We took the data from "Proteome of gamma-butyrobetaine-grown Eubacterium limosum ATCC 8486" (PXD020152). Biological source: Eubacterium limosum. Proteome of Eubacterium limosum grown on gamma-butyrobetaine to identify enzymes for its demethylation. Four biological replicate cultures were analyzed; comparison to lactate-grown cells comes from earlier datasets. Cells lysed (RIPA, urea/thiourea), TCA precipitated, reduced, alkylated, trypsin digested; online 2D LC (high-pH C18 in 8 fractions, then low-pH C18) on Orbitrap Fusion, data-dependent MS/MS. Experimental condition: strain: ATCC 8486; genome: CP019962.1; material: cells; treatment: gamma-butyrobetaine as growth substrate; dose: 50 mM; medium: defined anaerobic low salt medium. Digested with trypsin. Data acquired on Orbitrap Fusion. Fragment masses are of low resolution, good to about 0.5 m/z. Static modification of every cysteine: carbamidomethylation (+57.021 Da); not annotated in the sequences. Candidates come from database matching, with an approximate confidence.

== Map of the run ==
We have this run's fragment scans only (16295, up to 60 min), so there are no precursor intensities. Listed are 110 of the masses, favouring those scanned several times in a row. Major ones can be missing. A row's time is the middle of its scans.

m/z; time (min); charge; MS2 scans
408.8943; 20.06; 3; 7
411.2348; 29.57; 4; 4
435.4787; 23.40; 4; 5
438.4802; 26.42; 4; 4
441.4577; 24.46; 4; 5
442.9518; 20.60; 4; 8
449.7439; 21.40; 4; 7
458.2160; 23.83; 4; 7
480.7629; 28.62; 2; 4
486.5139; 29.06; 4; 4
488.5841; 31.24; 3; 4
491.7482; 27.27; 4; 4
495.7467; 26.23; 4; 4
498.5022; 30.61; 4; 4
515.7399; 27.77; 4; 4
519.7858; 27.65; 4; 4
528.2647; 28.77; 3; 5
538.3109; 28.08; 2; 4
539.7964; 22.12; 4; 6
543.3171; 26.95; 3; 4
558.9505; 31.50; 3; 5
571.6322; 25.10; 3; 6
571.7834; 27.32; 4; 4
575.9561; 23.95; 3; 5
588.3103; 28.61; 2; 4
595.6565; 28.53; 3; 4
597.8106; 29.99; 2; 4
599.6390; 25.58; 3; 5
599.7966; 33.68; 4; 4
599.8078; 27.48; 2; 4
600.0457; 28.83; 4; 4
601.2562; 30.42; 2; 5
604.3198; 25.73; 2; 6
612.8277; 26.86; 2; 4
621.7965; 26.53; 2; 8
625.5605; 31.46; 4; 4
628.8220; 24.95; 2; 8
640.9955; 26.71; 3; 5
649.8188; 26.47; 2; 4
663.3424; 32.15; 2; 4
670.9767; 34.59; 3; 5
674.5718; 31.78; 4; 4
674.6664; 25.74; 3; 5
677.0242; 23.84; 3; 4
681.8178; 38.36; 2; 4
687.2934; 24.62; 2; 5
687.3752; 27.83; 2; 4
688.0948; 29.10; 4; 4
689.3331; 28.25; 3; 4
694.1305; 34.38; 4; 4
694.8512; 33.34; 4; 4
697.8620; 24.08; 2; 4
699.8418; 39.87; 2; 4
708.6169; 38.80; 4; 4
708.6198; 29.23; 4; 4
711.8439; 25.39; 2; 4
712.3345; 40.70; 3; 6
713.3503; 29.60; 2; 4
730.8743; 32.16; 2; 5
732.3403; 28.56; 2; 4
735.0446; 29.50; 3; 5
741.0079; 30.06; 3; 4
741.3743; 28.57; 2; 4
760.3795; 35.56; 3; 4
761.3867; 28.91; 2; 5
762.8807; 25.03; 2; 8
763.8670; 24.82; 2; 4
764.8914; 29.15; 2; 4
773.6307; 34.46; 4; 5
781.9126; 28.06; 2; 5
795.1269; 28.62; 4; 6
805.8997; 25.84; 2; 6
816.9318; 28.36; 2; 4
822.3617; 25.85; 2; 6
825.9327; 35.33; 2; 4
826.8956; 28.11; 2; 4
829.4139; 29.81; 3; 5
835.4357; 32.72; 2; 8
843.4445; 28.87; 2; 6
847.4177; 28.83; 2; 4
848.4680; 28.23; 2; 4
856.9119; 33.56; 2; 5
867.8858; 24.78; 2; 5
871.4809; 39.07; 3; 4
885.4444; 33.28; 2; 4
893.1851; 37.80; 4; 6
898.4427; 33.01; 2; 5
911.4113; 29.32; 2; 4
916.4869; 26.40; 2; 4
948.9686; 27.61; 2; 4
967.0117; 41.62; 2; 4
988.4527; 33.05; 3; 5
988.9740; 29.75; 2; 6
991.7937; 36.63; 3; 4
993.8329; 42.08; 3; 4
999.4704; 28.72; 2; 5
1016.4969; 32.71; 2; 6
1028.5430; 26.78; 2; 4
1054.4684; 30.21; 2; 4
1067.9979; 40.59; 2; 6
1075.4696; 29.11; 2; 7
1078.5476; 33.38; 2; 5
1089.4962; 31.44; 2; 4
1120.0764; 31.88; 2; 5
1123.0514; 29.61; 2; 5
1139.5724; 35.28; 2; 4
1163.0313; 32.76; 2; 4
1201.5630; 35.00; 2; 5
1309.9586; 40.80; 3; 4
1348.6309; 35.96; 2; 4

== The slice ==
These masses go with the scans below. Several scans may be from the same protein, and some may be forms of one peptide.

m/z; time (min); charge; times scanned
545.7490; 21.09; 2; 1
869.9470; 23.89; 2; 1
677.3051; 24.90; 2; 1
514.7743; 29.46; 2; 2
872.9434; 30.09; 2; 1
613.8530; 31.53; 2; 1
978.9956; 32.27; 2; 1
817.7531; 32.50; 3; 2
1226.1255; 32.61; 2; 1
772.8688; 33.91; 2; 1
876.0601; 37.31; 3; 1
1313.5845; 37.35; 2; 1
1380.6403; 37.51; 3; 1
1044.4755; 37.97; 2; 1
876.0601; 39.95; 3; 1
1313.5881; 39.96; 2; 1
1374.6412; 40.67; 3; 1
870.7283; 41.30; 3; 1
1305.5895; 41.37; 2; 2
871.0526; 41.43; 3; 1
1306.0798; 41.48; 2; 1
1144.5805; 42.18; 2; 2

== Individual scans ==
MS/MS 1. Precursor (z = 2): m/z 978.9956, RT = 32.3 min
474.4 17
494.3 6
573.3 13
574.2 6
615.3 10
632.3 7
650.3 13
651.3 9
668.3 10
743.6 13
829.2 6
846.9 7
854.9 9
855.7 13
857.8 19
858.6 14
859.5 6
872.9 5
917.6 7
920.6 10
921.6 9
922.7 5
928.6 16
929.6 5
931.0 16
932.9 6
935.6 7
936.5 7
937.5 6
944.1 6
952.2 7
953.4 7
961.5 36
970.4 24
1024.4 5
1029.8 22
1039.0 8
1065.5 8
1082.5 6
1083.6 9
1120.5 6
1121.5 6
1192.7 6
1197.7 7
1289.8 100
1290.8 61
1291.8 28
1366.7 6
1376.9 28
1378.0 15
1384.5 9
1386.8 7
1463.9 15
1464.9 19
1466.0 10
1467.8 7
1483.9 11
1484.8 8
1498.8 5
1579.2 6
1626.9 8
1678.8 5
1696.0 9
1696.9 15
Labelled peaks: 474.4 is y4 | 494.3 is b4 | 573.3 is y5 | 574.2 is y5 isotope | 650.3 is b6-H2O | 668.3 is b6 | 743.6 is y7 | 857.8 is y8 | 928.6 is b8 or y9 | 970.4 is precursor-H2O++ | 1029.8 is y10 | 1082.5 is b10-H2O | 1083.6 is b10-NH3 | 1192.7 is y11 | 1197.7 is b11-NH3 | 1289.8 is y12 | 1290.8 is y12 isotope | 1366.7 is b13-H2O | 1376.9 is y13 | 1378.0 is y13 isotope | 1384.5 is b13 | 1463.9 is y14 | 1483.9 is b14 | 1484.8 is b14 isotope | 1678.8 is b16-NH3 | 1696.0 is b16
Best match: TFNMSSPYTANGIVIVSR
Estimated confidence: 0.99

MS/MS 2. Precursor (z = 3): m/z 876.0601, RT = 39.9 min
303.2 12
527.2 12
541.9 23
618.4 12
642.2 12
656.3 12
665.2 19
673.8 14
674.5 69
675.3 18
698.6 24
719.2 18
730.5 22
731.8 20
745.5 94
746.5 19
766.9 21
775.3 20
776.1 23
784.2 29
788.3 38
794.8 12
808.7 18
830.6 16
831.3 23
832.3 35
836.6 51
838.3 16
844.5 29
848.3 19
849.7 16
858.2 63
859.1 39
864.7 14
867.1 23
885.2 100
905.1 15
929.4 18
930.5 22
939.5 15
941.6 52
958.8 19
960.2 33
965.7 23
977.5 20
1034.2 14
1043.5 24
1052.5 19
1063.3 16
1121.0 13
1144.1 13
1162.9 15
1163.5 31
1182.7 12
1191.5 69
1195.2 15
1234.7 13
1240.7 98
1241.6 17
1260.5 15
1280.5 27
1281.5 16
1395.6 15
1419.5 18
Labelled peaks: 303.2 is y3 | 656.3 is y6-H2O | 673.8 is y13++ | 674.5 is y6 | 675.3 is y6 isotope | 698.6 is b12++ | 730.5 is y14++ | 745.5 is y7 | 746.5 is y7 isotope | 788.3 is y15++ | 831.3 is b7-NH3 | 848.3 is b7 | 849.7 is b15++ | 858.2 is y8 | 859.1 is y8 isotope | 885.2 is b16++ | 905.1 is b8 | 929.4 is y9 | 939.5 is y18++ | 941.6 is b17++ | 1043.5 is y10 | 1052.5 is b9 | 1162.9 is b21++ | 1240.7 is b23++ | 1280.5 is b11 | 1281.5 is b11 isotope | 1395.6 is b12
Best match: DENNEM(+15.99)VGFDIDMGNAIAEELGVK
Estimated confidence: 0.99

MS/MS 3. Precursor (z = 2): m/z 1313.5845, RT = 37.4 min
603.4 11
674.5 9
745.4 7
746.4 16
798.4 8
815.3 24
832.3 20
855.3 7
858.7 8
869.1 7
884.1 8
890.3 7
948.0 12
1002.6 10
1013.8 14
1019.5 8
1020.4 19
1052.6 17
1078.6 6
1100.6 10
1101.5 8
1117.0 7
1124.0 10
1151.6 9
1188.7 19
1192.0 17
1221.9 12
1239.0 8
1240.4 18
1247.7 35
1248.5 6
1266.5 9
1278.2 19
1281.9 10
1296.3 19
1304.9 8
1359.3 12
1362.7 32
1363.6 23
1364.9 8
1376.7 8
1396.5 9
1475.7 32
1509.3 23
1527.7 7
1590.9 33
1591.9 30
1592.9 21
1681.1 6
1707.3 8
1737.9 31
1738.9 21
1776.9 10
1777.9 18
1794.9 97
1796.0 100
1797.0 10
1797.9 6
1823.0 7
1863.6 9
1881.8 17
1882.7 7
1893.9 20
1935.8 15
Same neutral mass as scan 2, in a different charge state, but 3 min earlier. A modification may sit on another residue here, which would move the fragments between the two sites. The peaks in common include that scan's y6, y7 and y8.
Labelled peaks: 674.5 is y6 | 745.4 is y7 | 815.3 is b7-NH3 | 832.3 is b7 | 858.7 is y8 | 1019.5 is b9-NH3 | 1100.6 is y11 | 1101.5 is y11 isotope | 1151.6 is b10 | 1192.0 is y22++ | 1247.7 is y12 | 1248.5 is y12 isotope | 1304.9 is precursor-H2O++ | 1362.7 is y13 | 1363.6 is y13 isotope | 1475.7 is y14 | 1590.9 is y15 | 1591.9 is y15 isotope | 1737.9 is y16 | 1738.9 is y16 isotope | 1776.9 is y17-H2O | 1777.9 is y17-NH3 | 1794.9 is y17 | 1796.0 is y17 isotope | 1881.8 is b17 | 1882.7 is b17 isotope | 1893.9 is y18 | 1935.8 is b18-NH3
Best match: DENNEMVGFDIDM(+15.99)GNAIAEELGVK
Estimated confidence: 0.99

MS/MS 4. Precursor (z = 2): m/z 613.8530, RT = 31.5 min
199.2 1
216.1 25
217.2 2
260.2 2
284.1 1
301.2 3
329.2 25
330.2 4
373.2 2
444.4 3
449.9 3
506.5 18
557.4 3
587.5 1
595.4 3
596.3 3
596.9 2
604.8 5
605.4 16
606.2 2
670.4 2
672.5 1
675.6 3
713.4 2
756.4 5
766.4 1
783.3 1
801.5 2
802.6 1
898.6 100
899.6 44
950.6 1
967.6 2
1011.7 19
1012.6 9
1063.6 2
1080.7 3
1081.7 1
Labelled peaks: 216.1 is b2 | 260.2 is y2 | 301.2 is a3 | 329.2 is b3 | 444.4 is y4 | 449.9 is y8++ | 506.5 is y9++ | 557.4 is y5 | 670.4 is b6 | 766.4 is b7-NH3 | 801.5 is y7 | 802.6 is y7 isotope | 898.6 is y8 | 899.6 is y8 isotope | 967.6 is b9 | 1011.7 is y9 | 1012.6 is y9 isotope | 1080.7 is b10 | 1081.7 is b10 isotope
Best match: TNLPEDIALLK
Estimated confidence: 0.99

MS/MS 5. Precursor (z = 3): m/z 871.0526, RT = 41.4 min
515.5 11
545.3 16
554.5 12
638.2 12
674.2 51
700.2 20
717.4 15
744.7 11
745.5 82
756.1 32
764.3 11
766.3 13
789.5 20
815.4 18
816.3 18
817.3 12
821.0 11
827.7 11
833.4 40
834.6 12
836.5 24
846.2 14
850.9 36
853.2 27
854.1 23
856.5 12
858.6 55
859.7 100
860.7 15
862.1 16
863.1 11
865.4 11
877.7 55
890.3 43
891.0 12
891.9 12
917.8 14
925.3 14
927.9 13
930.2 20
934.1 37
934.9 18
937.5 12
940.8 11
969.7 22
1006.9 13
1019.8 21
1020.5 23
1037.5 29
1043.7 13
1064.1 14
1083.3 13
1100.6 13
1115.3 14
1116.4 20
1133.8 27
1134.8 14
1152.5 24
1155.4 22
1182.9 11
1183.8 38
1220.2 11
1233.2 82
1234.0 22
Labelled peaks: 545.3 is y5 | 674.2 is y13++ or y6 | 745.5 is y7 | 756.1 is b13++ | 815.4 is b7-H2O | 816.3 is b7-NH3 | 817.3 is b7-NH3 isotope | 833.4 is b7 | 858.6 is y8 | 865.4 is precursor-H2O+++ | 877.7 is b16++ | 890.3 is y17++ or b8 | 934.1 is b17++ | 969.7 is b18++ | 1020.5 is b9-NH3 | 1037.5 is b9 | 1043.7 is y10 | 1100.6 is y11 | 1152.5 is b10 | 1183.8 is b22++ | 1233.2 is b23++
Best match: DENN(+0.98)EMVGFDIDMGNAIAEELGVK
Estimated confidence: 0.45
Other candidates: DEN(+0.98)NEMVGFDIDMGNAIAEELGVK, probability 0.40; none of these, probability 0.15
Positional isomers that this scan does not fully resolve.

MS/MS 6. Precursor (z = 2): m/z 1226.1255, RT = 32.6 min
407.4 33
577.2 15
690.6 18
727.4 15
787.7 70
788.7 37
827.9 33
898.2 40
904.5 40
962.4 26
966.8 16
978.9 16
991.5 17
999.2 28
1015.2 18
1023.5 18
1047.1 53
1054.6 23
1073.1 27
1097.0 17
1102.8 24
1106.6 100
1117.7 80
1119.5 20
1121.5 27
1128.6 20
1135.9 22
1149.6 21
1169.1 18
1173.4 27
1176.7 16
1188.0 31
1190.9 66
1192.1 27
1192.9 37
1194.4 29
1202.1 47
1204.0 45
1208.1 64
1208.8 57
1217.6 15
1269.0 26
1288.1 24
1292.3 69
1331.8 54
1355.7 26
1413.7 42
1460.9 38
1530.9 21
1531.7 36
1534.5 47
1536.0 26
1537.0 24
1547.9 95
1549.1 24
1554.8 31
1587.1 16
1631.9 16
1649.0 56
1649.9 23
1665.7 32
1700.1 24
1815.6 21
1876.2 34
Labelled peaks: 407.4 is y3 | 690.6 is y6 or b6 | 787.7 is y7 | 788.7 is y7 isotope | 966.8 is b18++ | 991.5 is b9 | 1102.8 is b10-H2O | 1117.7 is y10 | 1217.6 is precursor-H2O++ | 1331.8 is y12 | 1460.9 is y13 | 1530.9 is y14-NH3 | 1536.0 is b14 | 1537.0 is b14 isotope | 1547.9 is y14 | 1549.1 is y14 isotope | 1631.9 is y15-NH3 | 1649.0 is y15 | 1649.9 is y15 isotope
Best match: KPDVYSITSETLSNEPIGITMR
Estimated confidence: 0.99

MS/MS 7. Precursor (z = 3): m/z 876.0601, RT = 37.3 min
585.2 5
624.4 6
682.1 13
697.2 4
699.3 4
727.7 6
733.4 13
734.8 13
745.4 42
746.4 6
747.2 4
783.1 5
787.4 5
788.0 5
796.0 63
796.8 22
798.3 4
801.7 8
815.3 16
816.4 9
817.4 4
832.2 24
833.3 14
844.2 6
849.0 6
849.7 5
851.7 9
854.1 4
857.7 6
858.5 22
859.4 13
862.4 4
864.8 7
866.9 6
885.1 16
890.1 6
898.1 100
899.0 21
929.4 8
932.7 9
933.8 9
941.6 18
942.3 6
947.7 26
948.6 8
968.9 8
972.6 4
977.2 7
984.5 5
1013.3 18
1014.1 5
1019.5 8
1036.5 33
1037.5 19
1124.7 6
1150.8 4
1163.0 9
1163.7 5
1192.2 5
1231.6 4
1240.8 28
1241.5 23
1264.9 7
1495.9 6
Same precursor as scan 2, but 3 min earlier. A modification may sit on another residue here, which would move the fragments between the two sites. The peaks in common include that scan's b16++, b17++, b23++, y7, y8 and y9.
Labelled peaks: 585.2 is b5-NH3 | 624.4 is y12++ | 682.1 is y13++ | 733.4 is b6 | 745.4 is y7 | 746.4 is y7 isotope | 796.0 is y15++ | 815.3 is b7-NH3 | 816.4 is b7-NH3 isotope | 832.2 is b7 | 833.3 is b7 isotope | 858.5 is y8 | 859.4 is y8 isotope | 885.1 is b16++ | 898.1 is y17++ | 929.4 is y9 | 941.6 is b17++ | 947.7 is y18++ | 1013.3 is y19++ | 1019.5 is b9-NH3 | 1036.5 is b9 | 1037.5 is b9 isotope | 1240.8 is b23++
Best match: DENNEMVGFDIDM(+15.99)GNAIAEELGVK
Estimated confidence: 0.90

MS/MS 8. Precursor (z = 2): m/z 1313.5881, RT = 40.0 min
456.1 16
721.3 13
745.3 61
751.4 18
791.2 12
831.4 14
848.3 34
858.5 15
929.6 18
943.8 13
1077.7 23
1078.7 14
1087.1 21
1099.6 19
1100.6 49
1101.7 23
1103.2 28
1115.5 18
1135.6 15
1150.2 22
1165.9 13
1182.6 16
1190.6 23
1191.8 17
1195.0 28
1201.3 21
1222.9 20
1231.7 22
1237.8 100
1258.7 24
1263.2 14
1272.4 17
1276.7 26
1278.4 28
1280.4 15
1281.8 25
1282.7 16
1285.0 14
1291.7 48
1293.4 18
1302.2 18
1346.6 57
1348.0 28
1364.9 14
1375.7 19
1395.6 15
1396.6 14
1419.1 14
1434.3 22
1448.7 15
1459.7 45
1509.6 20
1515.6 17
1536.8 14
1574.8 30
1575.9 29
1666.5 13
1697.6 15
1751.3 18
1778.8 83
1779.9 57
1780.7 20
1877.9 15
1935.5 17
Same neutral mass as scan 2, at another charge and at about the same time. Recurring here: that scan's b7, b11, b12, y7, y8 and y9.
Labelled peaks: 456.1 is b4-NH3 | 721.3 is a6 | 745.3 is y7 | 831.4 is b7-NH3 | 848.3 is b7 | 858.5 is y8 | 929.6 is y9 | 1077.7 is y20++ | 1100.6 is y11 | 1101.7 is y11 isotope | 1231.7 is y12 | 1280.4 is b11 | 1346.6 is y13 | 1395.6 is b12 | 1396.6 is b12 isotope | 1459.7 is y14 | 1509.6 is b13-NH3 | 1574.8 is y15 | 1575.9 is y15 isotope | 1697.6 is b15 | 1778.8 is y17 | 1779.9 is y17 isotope | 1877.9 is y18
Best match: DENNEM(+15.99)VGFDIDMGNAIAEELGVK
Estimated confidence: 0.99

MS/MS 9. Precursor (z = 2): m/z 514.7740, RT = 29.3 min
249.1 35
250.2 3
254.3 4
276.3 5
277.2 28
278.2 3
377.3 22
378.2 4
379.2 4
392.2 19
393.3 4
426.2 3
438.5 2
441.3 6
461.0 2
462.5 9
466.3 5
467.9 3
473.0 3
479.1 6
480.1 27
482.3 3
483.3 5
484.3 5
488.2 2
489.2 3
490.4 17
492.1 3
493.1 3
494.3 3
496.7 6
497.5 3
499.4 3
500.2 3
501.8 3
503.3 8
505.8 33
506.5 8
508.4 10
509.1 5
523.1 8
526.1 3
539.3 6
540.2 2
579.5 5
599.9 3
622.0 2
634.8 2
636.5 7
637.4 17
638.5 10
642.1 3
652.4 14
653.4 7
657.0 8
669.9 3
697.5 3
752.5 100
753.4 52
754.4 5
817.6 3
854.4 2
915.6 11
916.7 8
Labelled peaks: 249.1 is a2 | 276.3 is y2 | 277.2 is b2 | 377.3 is y3 | 378.2 is y3 isotope | 392.2 is b3 | 393.3 is b3 isotope | 490.4 is y4 | 505.8 is precursor-H2O++ | 539.3 is b4 | 540.2 is b4 isotope | 637.4 is y5 | 652.4 is b5 | 653.4 is b5 isotope | 752.5 is y6 | 854.4 is b7 | 915.6 is y7
Best match: IYDFITTR
Estimated confidence: 0.99

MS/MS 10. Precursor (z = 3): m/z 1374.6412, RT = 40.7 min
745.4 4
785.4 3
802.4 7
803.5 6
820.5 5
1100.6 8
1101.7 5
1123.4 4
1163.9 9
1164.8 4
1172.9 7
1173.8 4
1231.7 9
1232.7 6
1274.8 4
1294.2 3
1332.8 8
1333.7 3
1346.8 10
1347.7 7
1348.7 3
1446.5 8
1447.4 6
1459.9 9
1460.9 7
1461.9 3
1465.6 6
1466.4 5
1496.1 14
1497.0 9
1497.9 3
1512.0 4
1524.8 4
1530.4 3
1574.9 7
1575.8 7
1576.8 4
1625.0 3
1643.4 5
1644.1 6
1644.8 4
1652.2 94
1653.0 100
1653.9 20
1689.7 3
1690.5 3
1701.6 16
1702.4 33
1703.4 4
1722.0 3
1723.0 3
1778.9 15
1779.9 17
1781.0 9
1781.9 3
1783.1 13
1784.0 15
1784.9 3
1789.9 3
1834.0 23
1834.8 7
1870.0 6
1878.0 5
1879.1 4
Relative to scan 8, the neutral mass is about 1495.74 Da heavier. Recurring here: that scan's y7, y11, y12, y13, y14, y15, y17 and y18.
Labelled peaks: 745.4 is y7 | 802.4 is b8-H2O | 820.5 is b8 | 1100.6 is y11 | 1101.7 is y11 isotope | 1163.9 is b20-H2O++ | 1231.7 is y12 | 1232.7 is y12 isotope | 1274.8 is b22++ | 1346.8 is y13 | 1347.7 is y13 isotope | 1446.5 is b25++ | 1459.9 is y14 | 1460.9 is y14 isotope | 1574.9 is y15 | 1575.8 is y15 isotope | 1652.2 is y29++ | 1701.6 is y30++ | 1722.0 is y16 | 1723.0 is y16 isotope | 1778.9 is y17 | 1779.9 is y17 isotope | 1783.1 is y31++ | 1878.0 is y18 | 1879.1 is y18 isotope
Best match: IGTNATYVPFEYRDENNEMVGFDIDMGNAIAEELGVK
Estimated confidence: 0.90

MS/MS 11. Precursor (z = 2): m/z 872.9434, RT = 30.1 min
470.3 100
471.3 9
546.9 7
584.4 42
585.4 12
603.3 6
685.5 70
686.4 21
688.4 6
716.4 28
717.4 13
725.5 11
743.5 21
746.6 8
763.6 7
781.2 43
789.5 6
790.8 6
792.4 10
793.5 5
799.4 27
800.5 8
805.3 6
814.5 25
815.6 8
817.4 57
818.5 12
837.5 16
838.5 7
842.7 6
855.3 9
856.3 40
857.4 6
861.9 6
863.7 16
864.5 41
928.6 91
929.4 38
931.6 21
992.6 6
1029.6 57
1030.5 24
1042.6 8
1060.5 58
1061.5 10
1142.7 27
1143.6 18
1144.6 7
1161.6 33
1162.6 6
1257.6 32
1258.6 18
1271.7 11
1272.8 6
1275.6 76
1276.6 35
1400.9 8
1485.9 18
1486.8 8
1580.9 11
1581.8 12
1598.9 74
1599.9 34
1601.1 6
Labelled peaks: 470.3 is y4 | 471.3 is y4 isotope | 584.4 is y5 | 585.4 is y5 isotope | 603.3 is b5 | 685.5 is y6 | 686.4 is y6 isotope | 688.4 is a6 | 716.4 is b6 | 717.4 is b6 isotope | 781.2 is y14++ | 789.5 is a7 | 799.4 is b7-H2O | 800.5 is b7-H2O isotope | 814.5 is y7 | 815.6 is y7 isotope | 817.4 is b7 | 818.5 is b7 isotope | 837.5 is y15++ | 863.7 is precursor-H2O++ | 928.6 is y9 | 929.4 is y9 isotope | 931.6 is b9 | 1029.6 is y10 | 1030.5 is y10 isotope | 1042.6 is b10-H2O | 1060.5 is b10 | 1061.5 is b10 isotope | 1142.7 is y11 | 1143.6 is y11 isotope | 1161.6 is b11 | 1162.6 is b11 isotope | 1257.6 is b12-H2O | 1271.7 is y12 | 1272.8 is y12 isotope | 1275.6 is b12 | 1276.6 is b12 isotope | 1400.9 is y13 | 1485.9 is b14 | 1486.8 is b14 isotope | 1580.9 is b15-H2O | 1581.8 is b15-NH3 | 1598.9 is b15 | 1599.9 is b15 isotope
Best match: ALCEELTGGETNPLIK
Estimated confidence: 0.99

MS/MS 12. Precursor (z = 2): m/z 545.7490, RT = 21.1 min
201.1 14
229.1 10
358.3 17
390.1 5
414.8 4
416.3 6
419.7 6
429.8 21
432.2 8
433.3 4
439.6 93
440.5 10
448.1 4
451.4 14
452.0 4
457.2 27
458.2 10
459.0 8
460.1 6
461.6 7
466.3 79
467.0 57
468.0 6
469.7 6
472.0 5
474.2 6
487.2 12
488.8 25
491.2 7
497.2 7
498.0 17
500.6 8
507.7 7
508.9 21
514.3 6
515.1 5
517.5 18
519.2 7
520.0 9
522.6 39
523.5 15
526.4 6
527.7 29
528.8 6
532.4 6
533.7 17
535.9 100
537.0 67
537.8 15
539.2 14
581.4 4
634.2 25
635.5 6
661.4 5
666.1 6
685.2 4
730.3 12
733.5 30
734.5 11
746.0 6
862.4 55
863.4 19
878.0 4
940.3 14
Labelled peaks: 201.1 is a2 | 229.1 is b2 | 358.3 is b3 | 390.1 is y3 | 457.2 is b4 | 458.2 is b4 isotope | 519.2 is y4 | 634.2 is y5 | 733.5 is y6 | 734.5 is y6 isotope | 862.4 is y7 | 863.4 is y7 isotope
Best match: DIEVDEDQK
Estimated confidence: 0.99

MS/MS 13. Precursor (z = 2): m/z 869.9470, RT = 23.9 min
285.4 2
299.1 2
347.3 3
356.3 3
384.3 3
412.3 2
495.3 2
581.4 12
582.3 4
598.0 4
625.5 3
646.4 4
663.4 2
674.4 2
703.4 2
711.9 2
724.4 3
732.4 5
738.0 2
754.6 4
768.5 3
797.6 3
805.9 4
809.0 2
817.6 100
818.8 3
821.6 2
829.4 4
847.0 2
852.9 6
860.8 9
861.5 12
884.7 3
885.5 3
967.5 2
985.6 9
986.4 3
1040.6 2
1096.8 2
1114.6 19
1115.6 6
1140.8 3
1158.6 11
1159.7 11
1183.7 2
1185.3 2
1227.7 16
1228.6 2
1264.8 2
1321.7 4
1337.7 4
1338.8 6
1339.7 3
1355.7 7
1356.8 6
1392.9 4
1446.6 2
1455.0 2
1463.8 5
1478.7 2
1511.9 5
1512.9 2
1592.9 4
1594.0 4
Labelled peaks: 347.3 is y3 | 356.3 is a4 | 384.3 is b4 | 581.4 is y5 | 582.3 is y5 isotope | 625.5 is b6 | 754.6 is b7 | 805.9 is y15++ | 860.8 is precursor-H2O++ | 967.5 is y9-H2O | 985.6 is y9 | 986.4 is y9 isotope | 1114.6 is y10 | 1115.6 is y10 isotope | 1140.8 is b11-H2O | 1158.6 is b11 | 1227.7 is y11 | 1228.6 is y11 isotope | 1321.7 is b12 | 1337.7 is y12-H2O | 1338.8 is y12-NH3 | 1339.7 is y12-NH3 isotope | 1355.7 is y12 | 1356.8 is y12 isotope | 1392.9 is b13 | 1463.8 is b14 | 1511.9 is y14 | 1512.9 is y14 isotope | 1594.0 is y15-NH3
Best match: KVGVQIETTSDYAAEK
Estimated confidence: 0.99

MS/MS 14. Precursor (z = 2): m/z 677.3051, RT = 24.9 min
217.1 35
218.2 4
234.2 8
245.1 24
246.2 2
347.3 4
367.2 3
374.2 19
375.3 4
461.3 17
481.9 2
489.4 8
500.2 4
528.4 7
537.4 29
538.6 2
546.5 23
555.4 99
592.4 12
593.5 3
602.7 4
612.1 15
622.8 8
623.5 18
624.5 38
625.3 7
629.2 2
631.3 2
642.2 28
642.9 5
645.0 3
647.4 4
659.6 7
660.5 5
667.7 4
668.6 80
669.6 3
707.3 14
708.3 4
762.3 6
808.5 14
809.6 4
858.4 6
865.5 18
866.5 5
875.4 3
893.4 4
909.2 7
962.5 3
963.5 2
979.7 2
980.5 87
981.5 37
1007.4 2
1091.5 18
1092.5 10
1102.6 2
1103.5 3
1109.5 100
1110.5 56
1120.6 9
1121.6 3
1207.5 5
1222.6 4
Labelled peaks: 217.1 is a2 | 234.2 is y2 | 245.1 is b2 | 347.3 is y3 | 374.2 is b3 | 375.3 is b3 isotope | 461.3 is y4 | 489.4 is b4 | 546.5 is y10-H2O++ or b5 | 555.4 is y10++ | 592.4 is y5 | 593.5 is y5 isotope | 612.1 is y11++ | 629.2 is b6-H2O | 647.4 is b6 | 668.6 is precursor-H2O++ | 707.3 is y6 | 708.3 is y6 isotope | 762.3 is b7 | 808.5 is y7 | 809.6 is y7 isotope | 865.5 is y8 | 866.5 is y8 isotope | 875.4 is b8-H2O | 893.4 is b8 | 962.5 is y9-H2O | 980.5 is y9 | 981.5 is y9 isotope | 1007.4 is b9 | 1091.5 is y10-H2O | 1102.6 is b10-H2O | 1103.5 is b10-NH3 | 1109.5 is y10 | 1110.5 is y10 isotope | 1120.6 is b10 | 1121.6 is b10 isotope | 1207.5 is b11 | 1222.6 is y11
Best match: MIEN(+0.98)GTDMNLSK
Estimated confidence: 0.99

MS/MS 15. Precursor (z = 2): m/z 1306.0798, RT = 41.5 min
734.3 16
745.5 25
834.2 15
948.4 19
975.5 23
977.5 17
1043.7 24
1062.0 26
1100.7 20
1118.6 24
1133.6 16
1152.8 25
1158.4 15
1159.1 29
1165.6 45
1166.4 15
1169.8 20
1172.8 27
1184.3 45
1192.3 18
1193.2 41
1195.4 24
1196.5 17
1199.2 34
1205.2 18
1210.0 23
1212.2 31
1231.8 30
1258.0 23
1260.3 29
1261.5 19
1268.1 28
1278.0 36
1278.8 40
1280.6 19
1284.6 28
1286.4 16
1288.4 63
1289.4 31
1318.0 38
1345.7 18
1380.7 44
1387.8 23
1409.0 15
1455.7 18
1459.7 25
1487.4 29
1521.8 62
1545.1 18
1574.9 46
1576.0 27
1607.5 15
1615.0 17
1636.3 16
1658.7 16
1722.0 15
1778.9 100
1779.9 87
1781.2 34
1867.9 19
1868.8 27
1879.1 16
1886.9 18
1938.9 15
Labelled peaks: 734.3 is b6 | 745.5 is y7 | 1043.7 is y10 | 1100.7 is y11 | 1184.3 is y22++ | 1231.8 is y12 | 1380.7 is b12 | 1459.7 is y14 | 1574.9 is y15 | 1576.0 is y15 isotope | 1722.0 is y16 | 1778.9 is y17 | 1779.9 is y17 isotope
Best match: DENN(+0.98)EMVGFDIDMGNAIAEELGVK
Estimated confidence: 0.45
Other candidates: DEN(+0.98)NEMVGFDIDMGNAIAEELGVK, probability 0.40; none of these, probability 0.15
Positional isomers that this scan does not fully resolve.

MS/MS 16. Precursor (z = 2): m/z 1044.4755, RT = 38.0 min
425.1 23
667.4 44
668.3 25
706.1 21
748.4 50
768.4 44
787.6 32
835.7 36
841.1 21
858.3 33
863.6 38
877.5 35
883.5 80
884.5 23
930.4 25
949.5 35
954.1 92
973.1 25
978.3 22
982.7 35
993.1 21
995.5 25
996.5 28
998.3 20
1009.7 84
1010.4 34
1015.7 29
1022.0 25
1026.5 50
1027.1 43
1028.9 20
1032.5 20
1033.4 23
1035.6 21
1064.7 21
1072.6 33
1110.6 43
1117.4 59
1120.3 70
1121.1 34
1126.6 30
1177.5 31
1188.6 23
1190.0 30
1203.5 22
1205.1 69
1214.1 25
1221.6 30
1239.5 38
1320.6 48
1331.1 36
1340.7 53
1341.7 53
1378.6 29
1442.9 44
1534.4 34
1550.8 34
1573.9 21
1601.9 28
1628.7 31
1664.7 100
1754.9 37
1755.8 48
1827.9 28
Labelled peaks: 425.1 is y3 | 667.4 is y5 | 668.3 is y5 isotope | 748.4 is b6 | 768.4 is y6 | 883.5 is y7 | 884.5 is y7 isotope | 954.1 is b16++ | 978.3 is b8 | 996.5 is y8 | 1035.6 is precursor-H2O++ | 1110.6 is y9 | 1188.6 is b10-NH3 | 1239.5 is y10 | 1320.6 is b11 | 1340.7 is y11 | 1341.7 is y11 isotope | 1550.8 is b13 | 1754.9 is y15 | 1755.8 is y15 isotope
Best match: WFGEDITENIN(+0.98)TELKDY
Estimated confidence: 0.98

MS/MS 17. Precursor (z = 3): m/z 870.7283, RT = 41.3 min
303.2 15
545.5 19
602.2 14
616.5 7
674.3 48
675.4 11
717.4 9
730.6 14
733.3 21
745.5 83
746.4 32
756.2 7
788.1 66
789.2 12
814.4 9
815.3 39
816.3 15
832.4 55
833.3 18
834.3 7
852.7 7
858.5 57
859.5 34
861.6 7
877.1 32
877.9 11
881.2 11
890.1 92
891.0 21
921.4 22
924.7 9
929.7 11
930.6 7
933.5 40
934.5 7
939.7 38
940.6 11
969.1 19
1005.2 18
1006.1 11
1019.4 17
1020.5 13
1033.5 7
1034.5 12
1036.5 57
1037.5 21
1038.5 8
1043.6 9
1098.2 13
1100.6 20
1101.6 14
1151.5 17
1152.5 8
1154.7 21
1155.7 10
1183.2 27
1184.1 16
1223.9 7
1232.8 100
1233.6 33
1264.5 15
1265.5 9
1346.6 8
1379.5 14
Against scan 3, this peptide measures about 15.99 Da lighter. Recurring here: scan 3's b7, b10, y7, y8 and y11. Moved by the same mass: scan 3's y13 to 1346.6.
Labelled peaks: 303.2 is y3 | 545.5 is y5 | 602.2 is b5 | 616.5 is y12++ | 674.3 is y13++ or y6 | 730.6 is y14++ | 733.3 is b6 | 745.5 is y7 | 746.4 is y7 isotope | 756.2 is b13++ | 788.1 is y15++ | 814.4 is b7-H2O | 815.3 is b7-NH3 | 816.3 is b7-NH3 isotope | 832.4 is b7 | 833.3 is b7 isotope | 852.7 is y16-H2O++ | 858.5 is y8 | 859.5 is y8 isotope | 861.6 is y16++ | 877.1 is b16++ | 890.1 is y17++ | 924.7 is b17-H2O++ | 929.7 is y9 | 933.5 is b17++ | 939.7 is y18++ | 969.1 is b18++ | 1005.2 is y19++ | 1019.4 is b9-NH3 | 1020.5 is b9-NH3 isotope | 1033.5 is b19++ | 1036.5 is b9 | 1037.5 is b9 isotope | 1043.6 is y10 | 1098.2 is b20++ | 1100.6 is y11 | 1101.6 is y11 isotope | 1151.5 is b10 | 1152.5 is b10 isotope | 1154.7 is b21++ | 1183.2 is b22++ | 1232.8 is b23++ | 1264.5 is b11 | 1265.5 is b11 isotope | 1346.6 is y13 | 1379.5 is b12
Best match: DENNEMVGFDIDMGNAIAEELGVK
Estimated confidence: 0.99

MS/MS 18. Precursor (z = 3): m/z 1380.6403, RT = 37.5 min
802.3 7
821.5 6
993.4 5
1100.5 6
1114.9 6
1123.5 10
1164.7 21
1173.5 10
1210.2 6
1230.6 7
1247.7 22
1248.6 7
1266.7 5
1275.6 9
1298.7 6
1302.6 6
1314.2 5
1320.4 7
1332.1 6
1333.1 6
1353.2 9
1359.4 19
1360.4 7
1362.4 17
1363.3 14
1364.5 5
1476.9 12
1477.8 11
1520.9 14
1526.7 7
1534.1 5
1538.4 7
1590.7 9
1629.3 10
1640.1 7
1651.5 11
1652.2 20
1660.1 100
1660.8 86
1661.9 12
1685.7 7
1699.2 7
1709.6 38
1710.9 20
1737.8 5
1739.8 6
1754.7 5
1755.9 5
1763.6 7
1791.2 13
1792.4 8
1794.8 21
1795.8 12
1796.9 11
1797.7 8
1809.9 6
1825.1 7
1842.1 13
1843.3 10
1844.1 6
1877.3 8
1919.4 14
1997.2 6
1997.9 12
Labelled peaks: 802.3 is b8-H2O | 993.4 is b17++ | 1100.5 is y11 | 1123.5 is b19++ | 1230.6 is y12-NH3 | 1247.7 is y12 | 1248.6 is y12 isotope | 1314.2 is y24++ | 1362.4 is y13 | 1363.3 is y13 isotope | 1538.4 is y27++ | 1590.7 is y15 | 1651.5 is y29-H2O++ | 1660.1 is y29++ | 1709.6 is y30++ | 1737.8 is y16 | 1739.8 is b15-NH3 | 1791.2 is y31++ | 1794.8 is y17 | 1795.8 is y17 isotope | 1842.1 is y32++ | 1877.3 is y33++ | 1997.2 is b36++
Best match: IGTNATYVPFEYRDENN(+0.98)EMVGFDIDM(+15.99)GNAIAEELGVK isolated at M+1
Estimated confidence: 0.55
Other candidates: IGTNATYVPFEYRDEN(+0.98)NEMVGFDIDM(+15.99)GNAIAEELGVK isolated at M+1, probability 0.35

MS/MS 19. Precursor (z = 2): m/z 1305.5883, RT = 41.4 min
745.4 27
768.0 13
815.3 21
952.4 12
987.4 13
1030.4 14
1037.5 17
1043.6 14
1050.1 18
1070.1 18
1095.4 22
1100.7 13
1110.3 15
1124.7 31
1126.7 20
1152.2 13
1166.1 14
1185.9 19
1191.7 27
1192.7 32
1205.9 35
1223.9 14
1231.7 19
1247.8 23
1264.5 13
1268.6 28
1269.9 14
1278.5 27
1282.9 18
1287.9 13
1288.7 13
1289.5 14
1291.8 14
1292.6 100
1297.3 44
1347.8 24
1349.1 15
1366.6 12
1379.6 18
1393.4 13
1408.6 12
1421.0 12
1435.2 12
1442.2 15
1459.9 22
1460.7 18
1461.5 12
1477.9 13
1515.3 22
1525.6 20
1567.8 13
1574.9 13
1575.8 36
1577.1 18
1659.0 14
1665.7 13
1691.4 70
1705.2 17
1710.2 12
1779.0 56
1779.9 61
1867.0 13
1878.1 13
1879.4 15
The same neutral mass as scan 17, at another charge and at about the same time. Recurring here: that scan's b11, b12, y7, y10 and y11.
Labelled peaks: 745.4 is y7 | 815.3 is b7-NH3 | 1043.6 is y10 | 1100.7 is y11 | 1126.7 is y21++ | 1231.7 is y12 | 1264.5 is b11 | 1379.6 is b12 | 1459.9 is y14 | 1567.8 is b14 | 1574.9 is y15 | 1779.0 is y17 | 1779.9 is y17 isotope | 1878.1 is y18
Best match: DENNEMVGFDIDMGNAIAEELGVK
Estimated confidence: 0.90

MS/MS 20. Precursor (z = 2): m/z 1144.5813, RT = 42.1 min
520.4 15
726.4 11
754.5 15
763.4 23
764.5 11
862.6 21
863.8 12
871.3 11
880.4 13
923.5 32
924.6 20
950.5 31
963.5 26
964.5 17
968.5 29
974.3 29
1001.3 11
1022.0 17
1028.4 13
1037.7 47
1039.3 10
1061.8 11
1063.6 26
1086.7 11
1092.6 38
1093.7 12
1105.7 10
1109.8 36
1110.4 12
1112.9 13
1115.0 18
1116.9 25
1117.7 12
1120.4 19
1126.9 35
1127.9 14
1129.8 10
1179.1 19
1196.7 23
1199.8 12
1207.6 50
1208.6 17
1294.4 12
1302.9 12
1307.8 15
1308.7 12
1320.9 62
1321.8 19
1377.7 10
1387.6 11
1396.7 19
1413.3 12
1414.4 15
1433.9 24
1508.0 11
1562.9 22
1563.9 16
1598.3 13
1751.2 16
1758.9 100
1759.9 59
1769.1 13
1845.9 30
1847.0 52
Labelled peaks: 520.4 is y4 | 726.4 is b7 | 763.4 is y6 | 764.5 is y6 isotope | 862.6 is y7 | 923.5 is y16++ | 950.5 is b9-H2O | 963.5 is y8 | 964.5 is y8 isotope | 968.5 is b9 | 1037.7 is y18++ | 1063.6 is b10-H2O | 1092.6 is y9 | 1093.7 is y9 isotope | 1196.7 is b11 | 1207.6 is y10 | 1208.6 is y10 isotope | 1307.8 is b12-H2O | 1308.7 is b12-H2O isotope | 1320.9 is y11 | 1321.8 is y11 isotope | 1433.9 is y12 | 1508.0 is b14-H2O | 1562.9 is y13 | 1563.9 is y13 isotope | 1758.9 is y15 | 1759.9 is y15 isotope | 1769.1 is b16 | 1845.9 is y16
Best match: TIEVSPVEILDETVNEMIEK
Estimated confidence: 0.99

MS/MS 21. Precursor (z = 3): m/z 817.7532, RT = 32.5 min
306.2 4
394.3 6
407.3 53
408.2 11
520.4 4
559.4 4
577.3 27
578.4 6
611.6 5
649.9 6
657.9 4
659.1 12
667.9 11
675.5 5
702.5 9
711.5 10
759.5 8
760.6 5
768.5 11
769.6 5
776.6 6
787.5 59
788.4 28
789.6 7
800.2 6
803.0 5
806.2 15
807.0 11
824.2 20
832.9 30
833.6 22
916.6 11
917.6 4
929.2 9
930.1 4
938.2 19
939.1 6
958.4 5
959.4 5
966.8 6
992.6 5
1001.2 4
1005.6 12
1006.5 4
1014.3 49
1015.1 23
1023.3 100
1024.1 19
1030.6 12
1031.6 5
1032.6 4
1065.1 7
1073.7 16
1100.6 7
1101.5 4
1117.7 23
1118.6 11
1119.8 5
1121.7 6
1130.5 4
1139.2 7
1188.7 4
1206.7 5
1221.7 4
The same neutral mass as scan 6, in a different charge state and at about the same time. Shared peaks include that scan's y3, y7 and y10.
Labelled peaks: 306.2 is y2 | 394.3 is y7++ | 407.3 is y3 | 408.2 is y3 isotope | 520.4 is y4 | 577.3 is y5 | 578.4 is y5 isotope | 659.1 is b12-H2O++ | 667.9 is b12++ | 702.5 is b13-H2O++ | 711.5 is b13++ | 768.5 is b14++ | 787.5 is y7 | 788.4 is y7 isotope | 824.2 is b15-H2O++ | 832.9 is b15++ | 916.6 is y8 | 917.6 is y8 isotope | 929.2 is b17-H2O++ | 938.2 is b17++ | 1014.3 is b19-H2O++ | 1023.3 is b19++ | 1030.6 is y9 | 1031.6 is y9 isotope | 1073.7 is b20++ | 1100.6 is y10-NH3 | 1101.5 is y10-NH3 isotope | 1117.7 is y10 | 1118.6 is y10 isotope | 1139.2 is b21++ | 1221.7 is b11
Best match: KPDVYSITSETLSNEPIGITMR
Estimated confidence: 0.99

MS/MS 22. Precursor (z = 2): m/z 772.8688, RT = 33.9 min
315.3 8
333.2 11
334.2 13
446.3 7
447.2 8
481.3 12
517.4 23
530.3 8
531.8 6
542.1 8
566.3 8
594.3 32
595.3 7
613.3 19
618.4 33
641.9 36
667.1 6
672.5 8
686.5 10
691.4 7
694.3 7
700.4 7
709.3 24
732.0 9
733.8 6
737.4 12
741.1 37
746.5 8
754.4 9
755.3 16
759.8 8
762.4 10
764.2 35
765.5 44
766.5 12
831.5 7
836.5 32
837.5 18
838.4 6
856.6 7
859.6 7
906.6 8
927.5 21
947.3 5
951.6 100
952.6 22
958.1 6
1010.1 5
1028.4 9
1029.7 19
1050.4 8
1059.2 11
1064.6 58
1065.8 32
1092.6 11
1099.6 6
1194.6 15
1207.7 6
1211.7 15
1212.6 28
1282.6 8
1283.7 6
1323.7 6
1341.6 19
Labelled peaks: 315.3 is y3-H2O | 333.2 is y3 | 334.2 is b3 | 446.3 is y4 | 481.3 is b4 | 517.4 is y5 | 566.3 is a5 | 594.3 is b5 | 595.3 is b5 isotope | 618.4 is y6 | 641.9 is y12++ | 691.4 is b6-H2O | 709.3 is b6 | 762.4 is b7-H2O | 764.2 is precursor-H2O++ | 765.5 is y7 | 766.5 is y7 isotope | 836.5 is y8 | 837.5 is y8 isotope | 927.5 is b8 | 951.6 is y9 | 952.6 is y9 isotope | 1028.4 is b9 | 1064.6 is y10 | 1065.8 is y10 isotope | 1099.6 is b10 | 1194.6 is b11-H2O or y11-NH3 | 1211.7 is y11 | 1212.6 is b11 | 1282.6 is y12 | 1283.7 is y12 isotope | 1323.7 is b12-H2O | 1341.6 is b12
Best match: FDAM(+15.99)LDAFTALEGK
Estimated confidence: 0.99

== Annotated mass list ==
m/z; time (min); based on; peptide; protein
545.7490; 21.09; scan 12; DIEVDEDQK; Transglutaminase-like domain-containing protein (A0AAC9W3Y8)
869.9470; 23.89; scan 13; KVGVQIETTSDYAAEK; Basic amino acid ABC transporter substrate-binding protein (A0AAC9W4E4)
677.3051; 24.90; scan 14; MIEN(+0.98)GTDMNLSK; Basic amino acid ABC transporter substrate-binding protein (A0AAC9W4E4)
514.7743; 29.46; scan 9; IYDFITTR; Transglutaminase-like domain-containing protein (A0AAC9W3Y8)
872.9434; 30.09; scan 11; ALCEELTGGETNPLIK; Transglutaminase-like domain-containing protein (A0AAC9W3Y8)
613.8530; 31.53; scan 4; TNLPEDIALLK; Transglutaminase-like domain-containing protein (A0AAC9W3Y8)
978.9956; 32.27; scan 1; TFNMSSPYTANGIVIVSR; Basic amino acid ABC transporter substrate-binding protein (A0AAC9W4E4)
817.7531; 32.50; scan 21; KPDVYSITSETLSNEPIGITMR; Basic amino acid ABC transporter substrate-binding protein (A0AAC9W4E4)
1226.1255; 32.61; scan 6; KPDVYSITSETLSNEPIGITMR; Basic amino acid ABC transporter substrate-binding protein (A0AAC9W4E4)
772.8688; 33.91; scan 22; FDAM(+15.99)LDAFTALEGK; Basic amino acid ABC transporter substrate-binding protein (A0AAC9W4E4)
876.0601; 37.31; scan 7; DENNEMVGFDIDM(+15.99)GNAIAEELGVK; Basic amino acid ABC transporter substrate-binding protein (A0AAC9W4E4)
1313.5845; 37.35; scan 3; DENNEMVGFDIDM(+15.99)GNAIAEELGVK; Basic amino acid ABC transporter substrate-binding protein (A0AAC9W4E4)
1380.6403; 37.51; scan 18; IGTNATYVPFEYRDENN(+0.98)EMVGFDIDM(+15.99)GNAIAEELGVK isolated at M+1 (uncertain); Basic amino acid ABC transporter substrate-binding protein (A0AAC9W4E4)
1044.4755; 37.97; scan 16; WFGEDITENIN(+0.98)TELKDY; Basic amino acid ABC transporter substrate-binding protein (A0AAC9W4E4)
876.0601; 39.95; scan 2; DENNEM(+15.99)VGFDIDMGNAIAEELGVK; Basic amino acid ABC transporter substrate-binding protein (A0AAC9W4E4)
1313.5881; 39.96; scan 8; DENNEM(+15.99)VGFDIDMGNAIAEELGVK; Basic amino acid ABC transporter substrate-binding protein (A0AAC9W4E4)
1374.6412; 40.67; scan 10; IGTNATYVPFEYRDENNEMVGFDIDMGNAIAEELGVK; Basic amino acid ABC transporter substrate-binding protein (A0AAC9W4E4)
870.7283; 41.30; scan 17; DENNEMVGFDIDMGNAIAEELGVK; Basic amino acid ABC transporter substrate-binding protein (A0AAC9W4E4)
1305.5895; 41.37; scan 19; DENNEMVGFDIDMGNAIAEELGVK; Basic amino acid ABC transporter substrate-binding protein (A0AAC9W4E4)
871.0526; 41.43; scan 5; DENN(+0.98)EMVGFDIDMGNAIAEELGVK (site uncertain); Basic amino acid ABC transporter substrate-binding protein (A0AAC9W4E4)
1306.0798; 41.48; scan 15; DENN(+0.98)EMVGFDIDMGNAIAEELGVK (site uncertain); Basic amino acid ABC transporter substrate-binding protein (A0AAC9W4E4)
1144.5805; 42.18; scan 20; TIEVSPVEILDETVNEMIEK; Transglutaminase-like domain-containing protein (A0AAC9W3Y8)

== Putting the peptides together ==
- Scans 1, 2, 3, 5, 6, 7, 8, 10, 13, 14, 15, 16, 17, 18, 19, 21 and 22: 8 peptides of Basic amino acid ABC transporter substrate-binding protein (B2M23_17540, A0AAC9W4E4). These scans cover residues 41-77, 113-130, 146-187, 206-227 and 257-273 of its 273 residues.
- Scans 4, 9, 11, 12 and 20: 5 peptides of Transglutaminase-like domain-containing protein (B2M23_13865, A0AAC9W3Y8). These scans cover residues 9-19, 121-149, 269-284 and 288-295 of its 454 residues.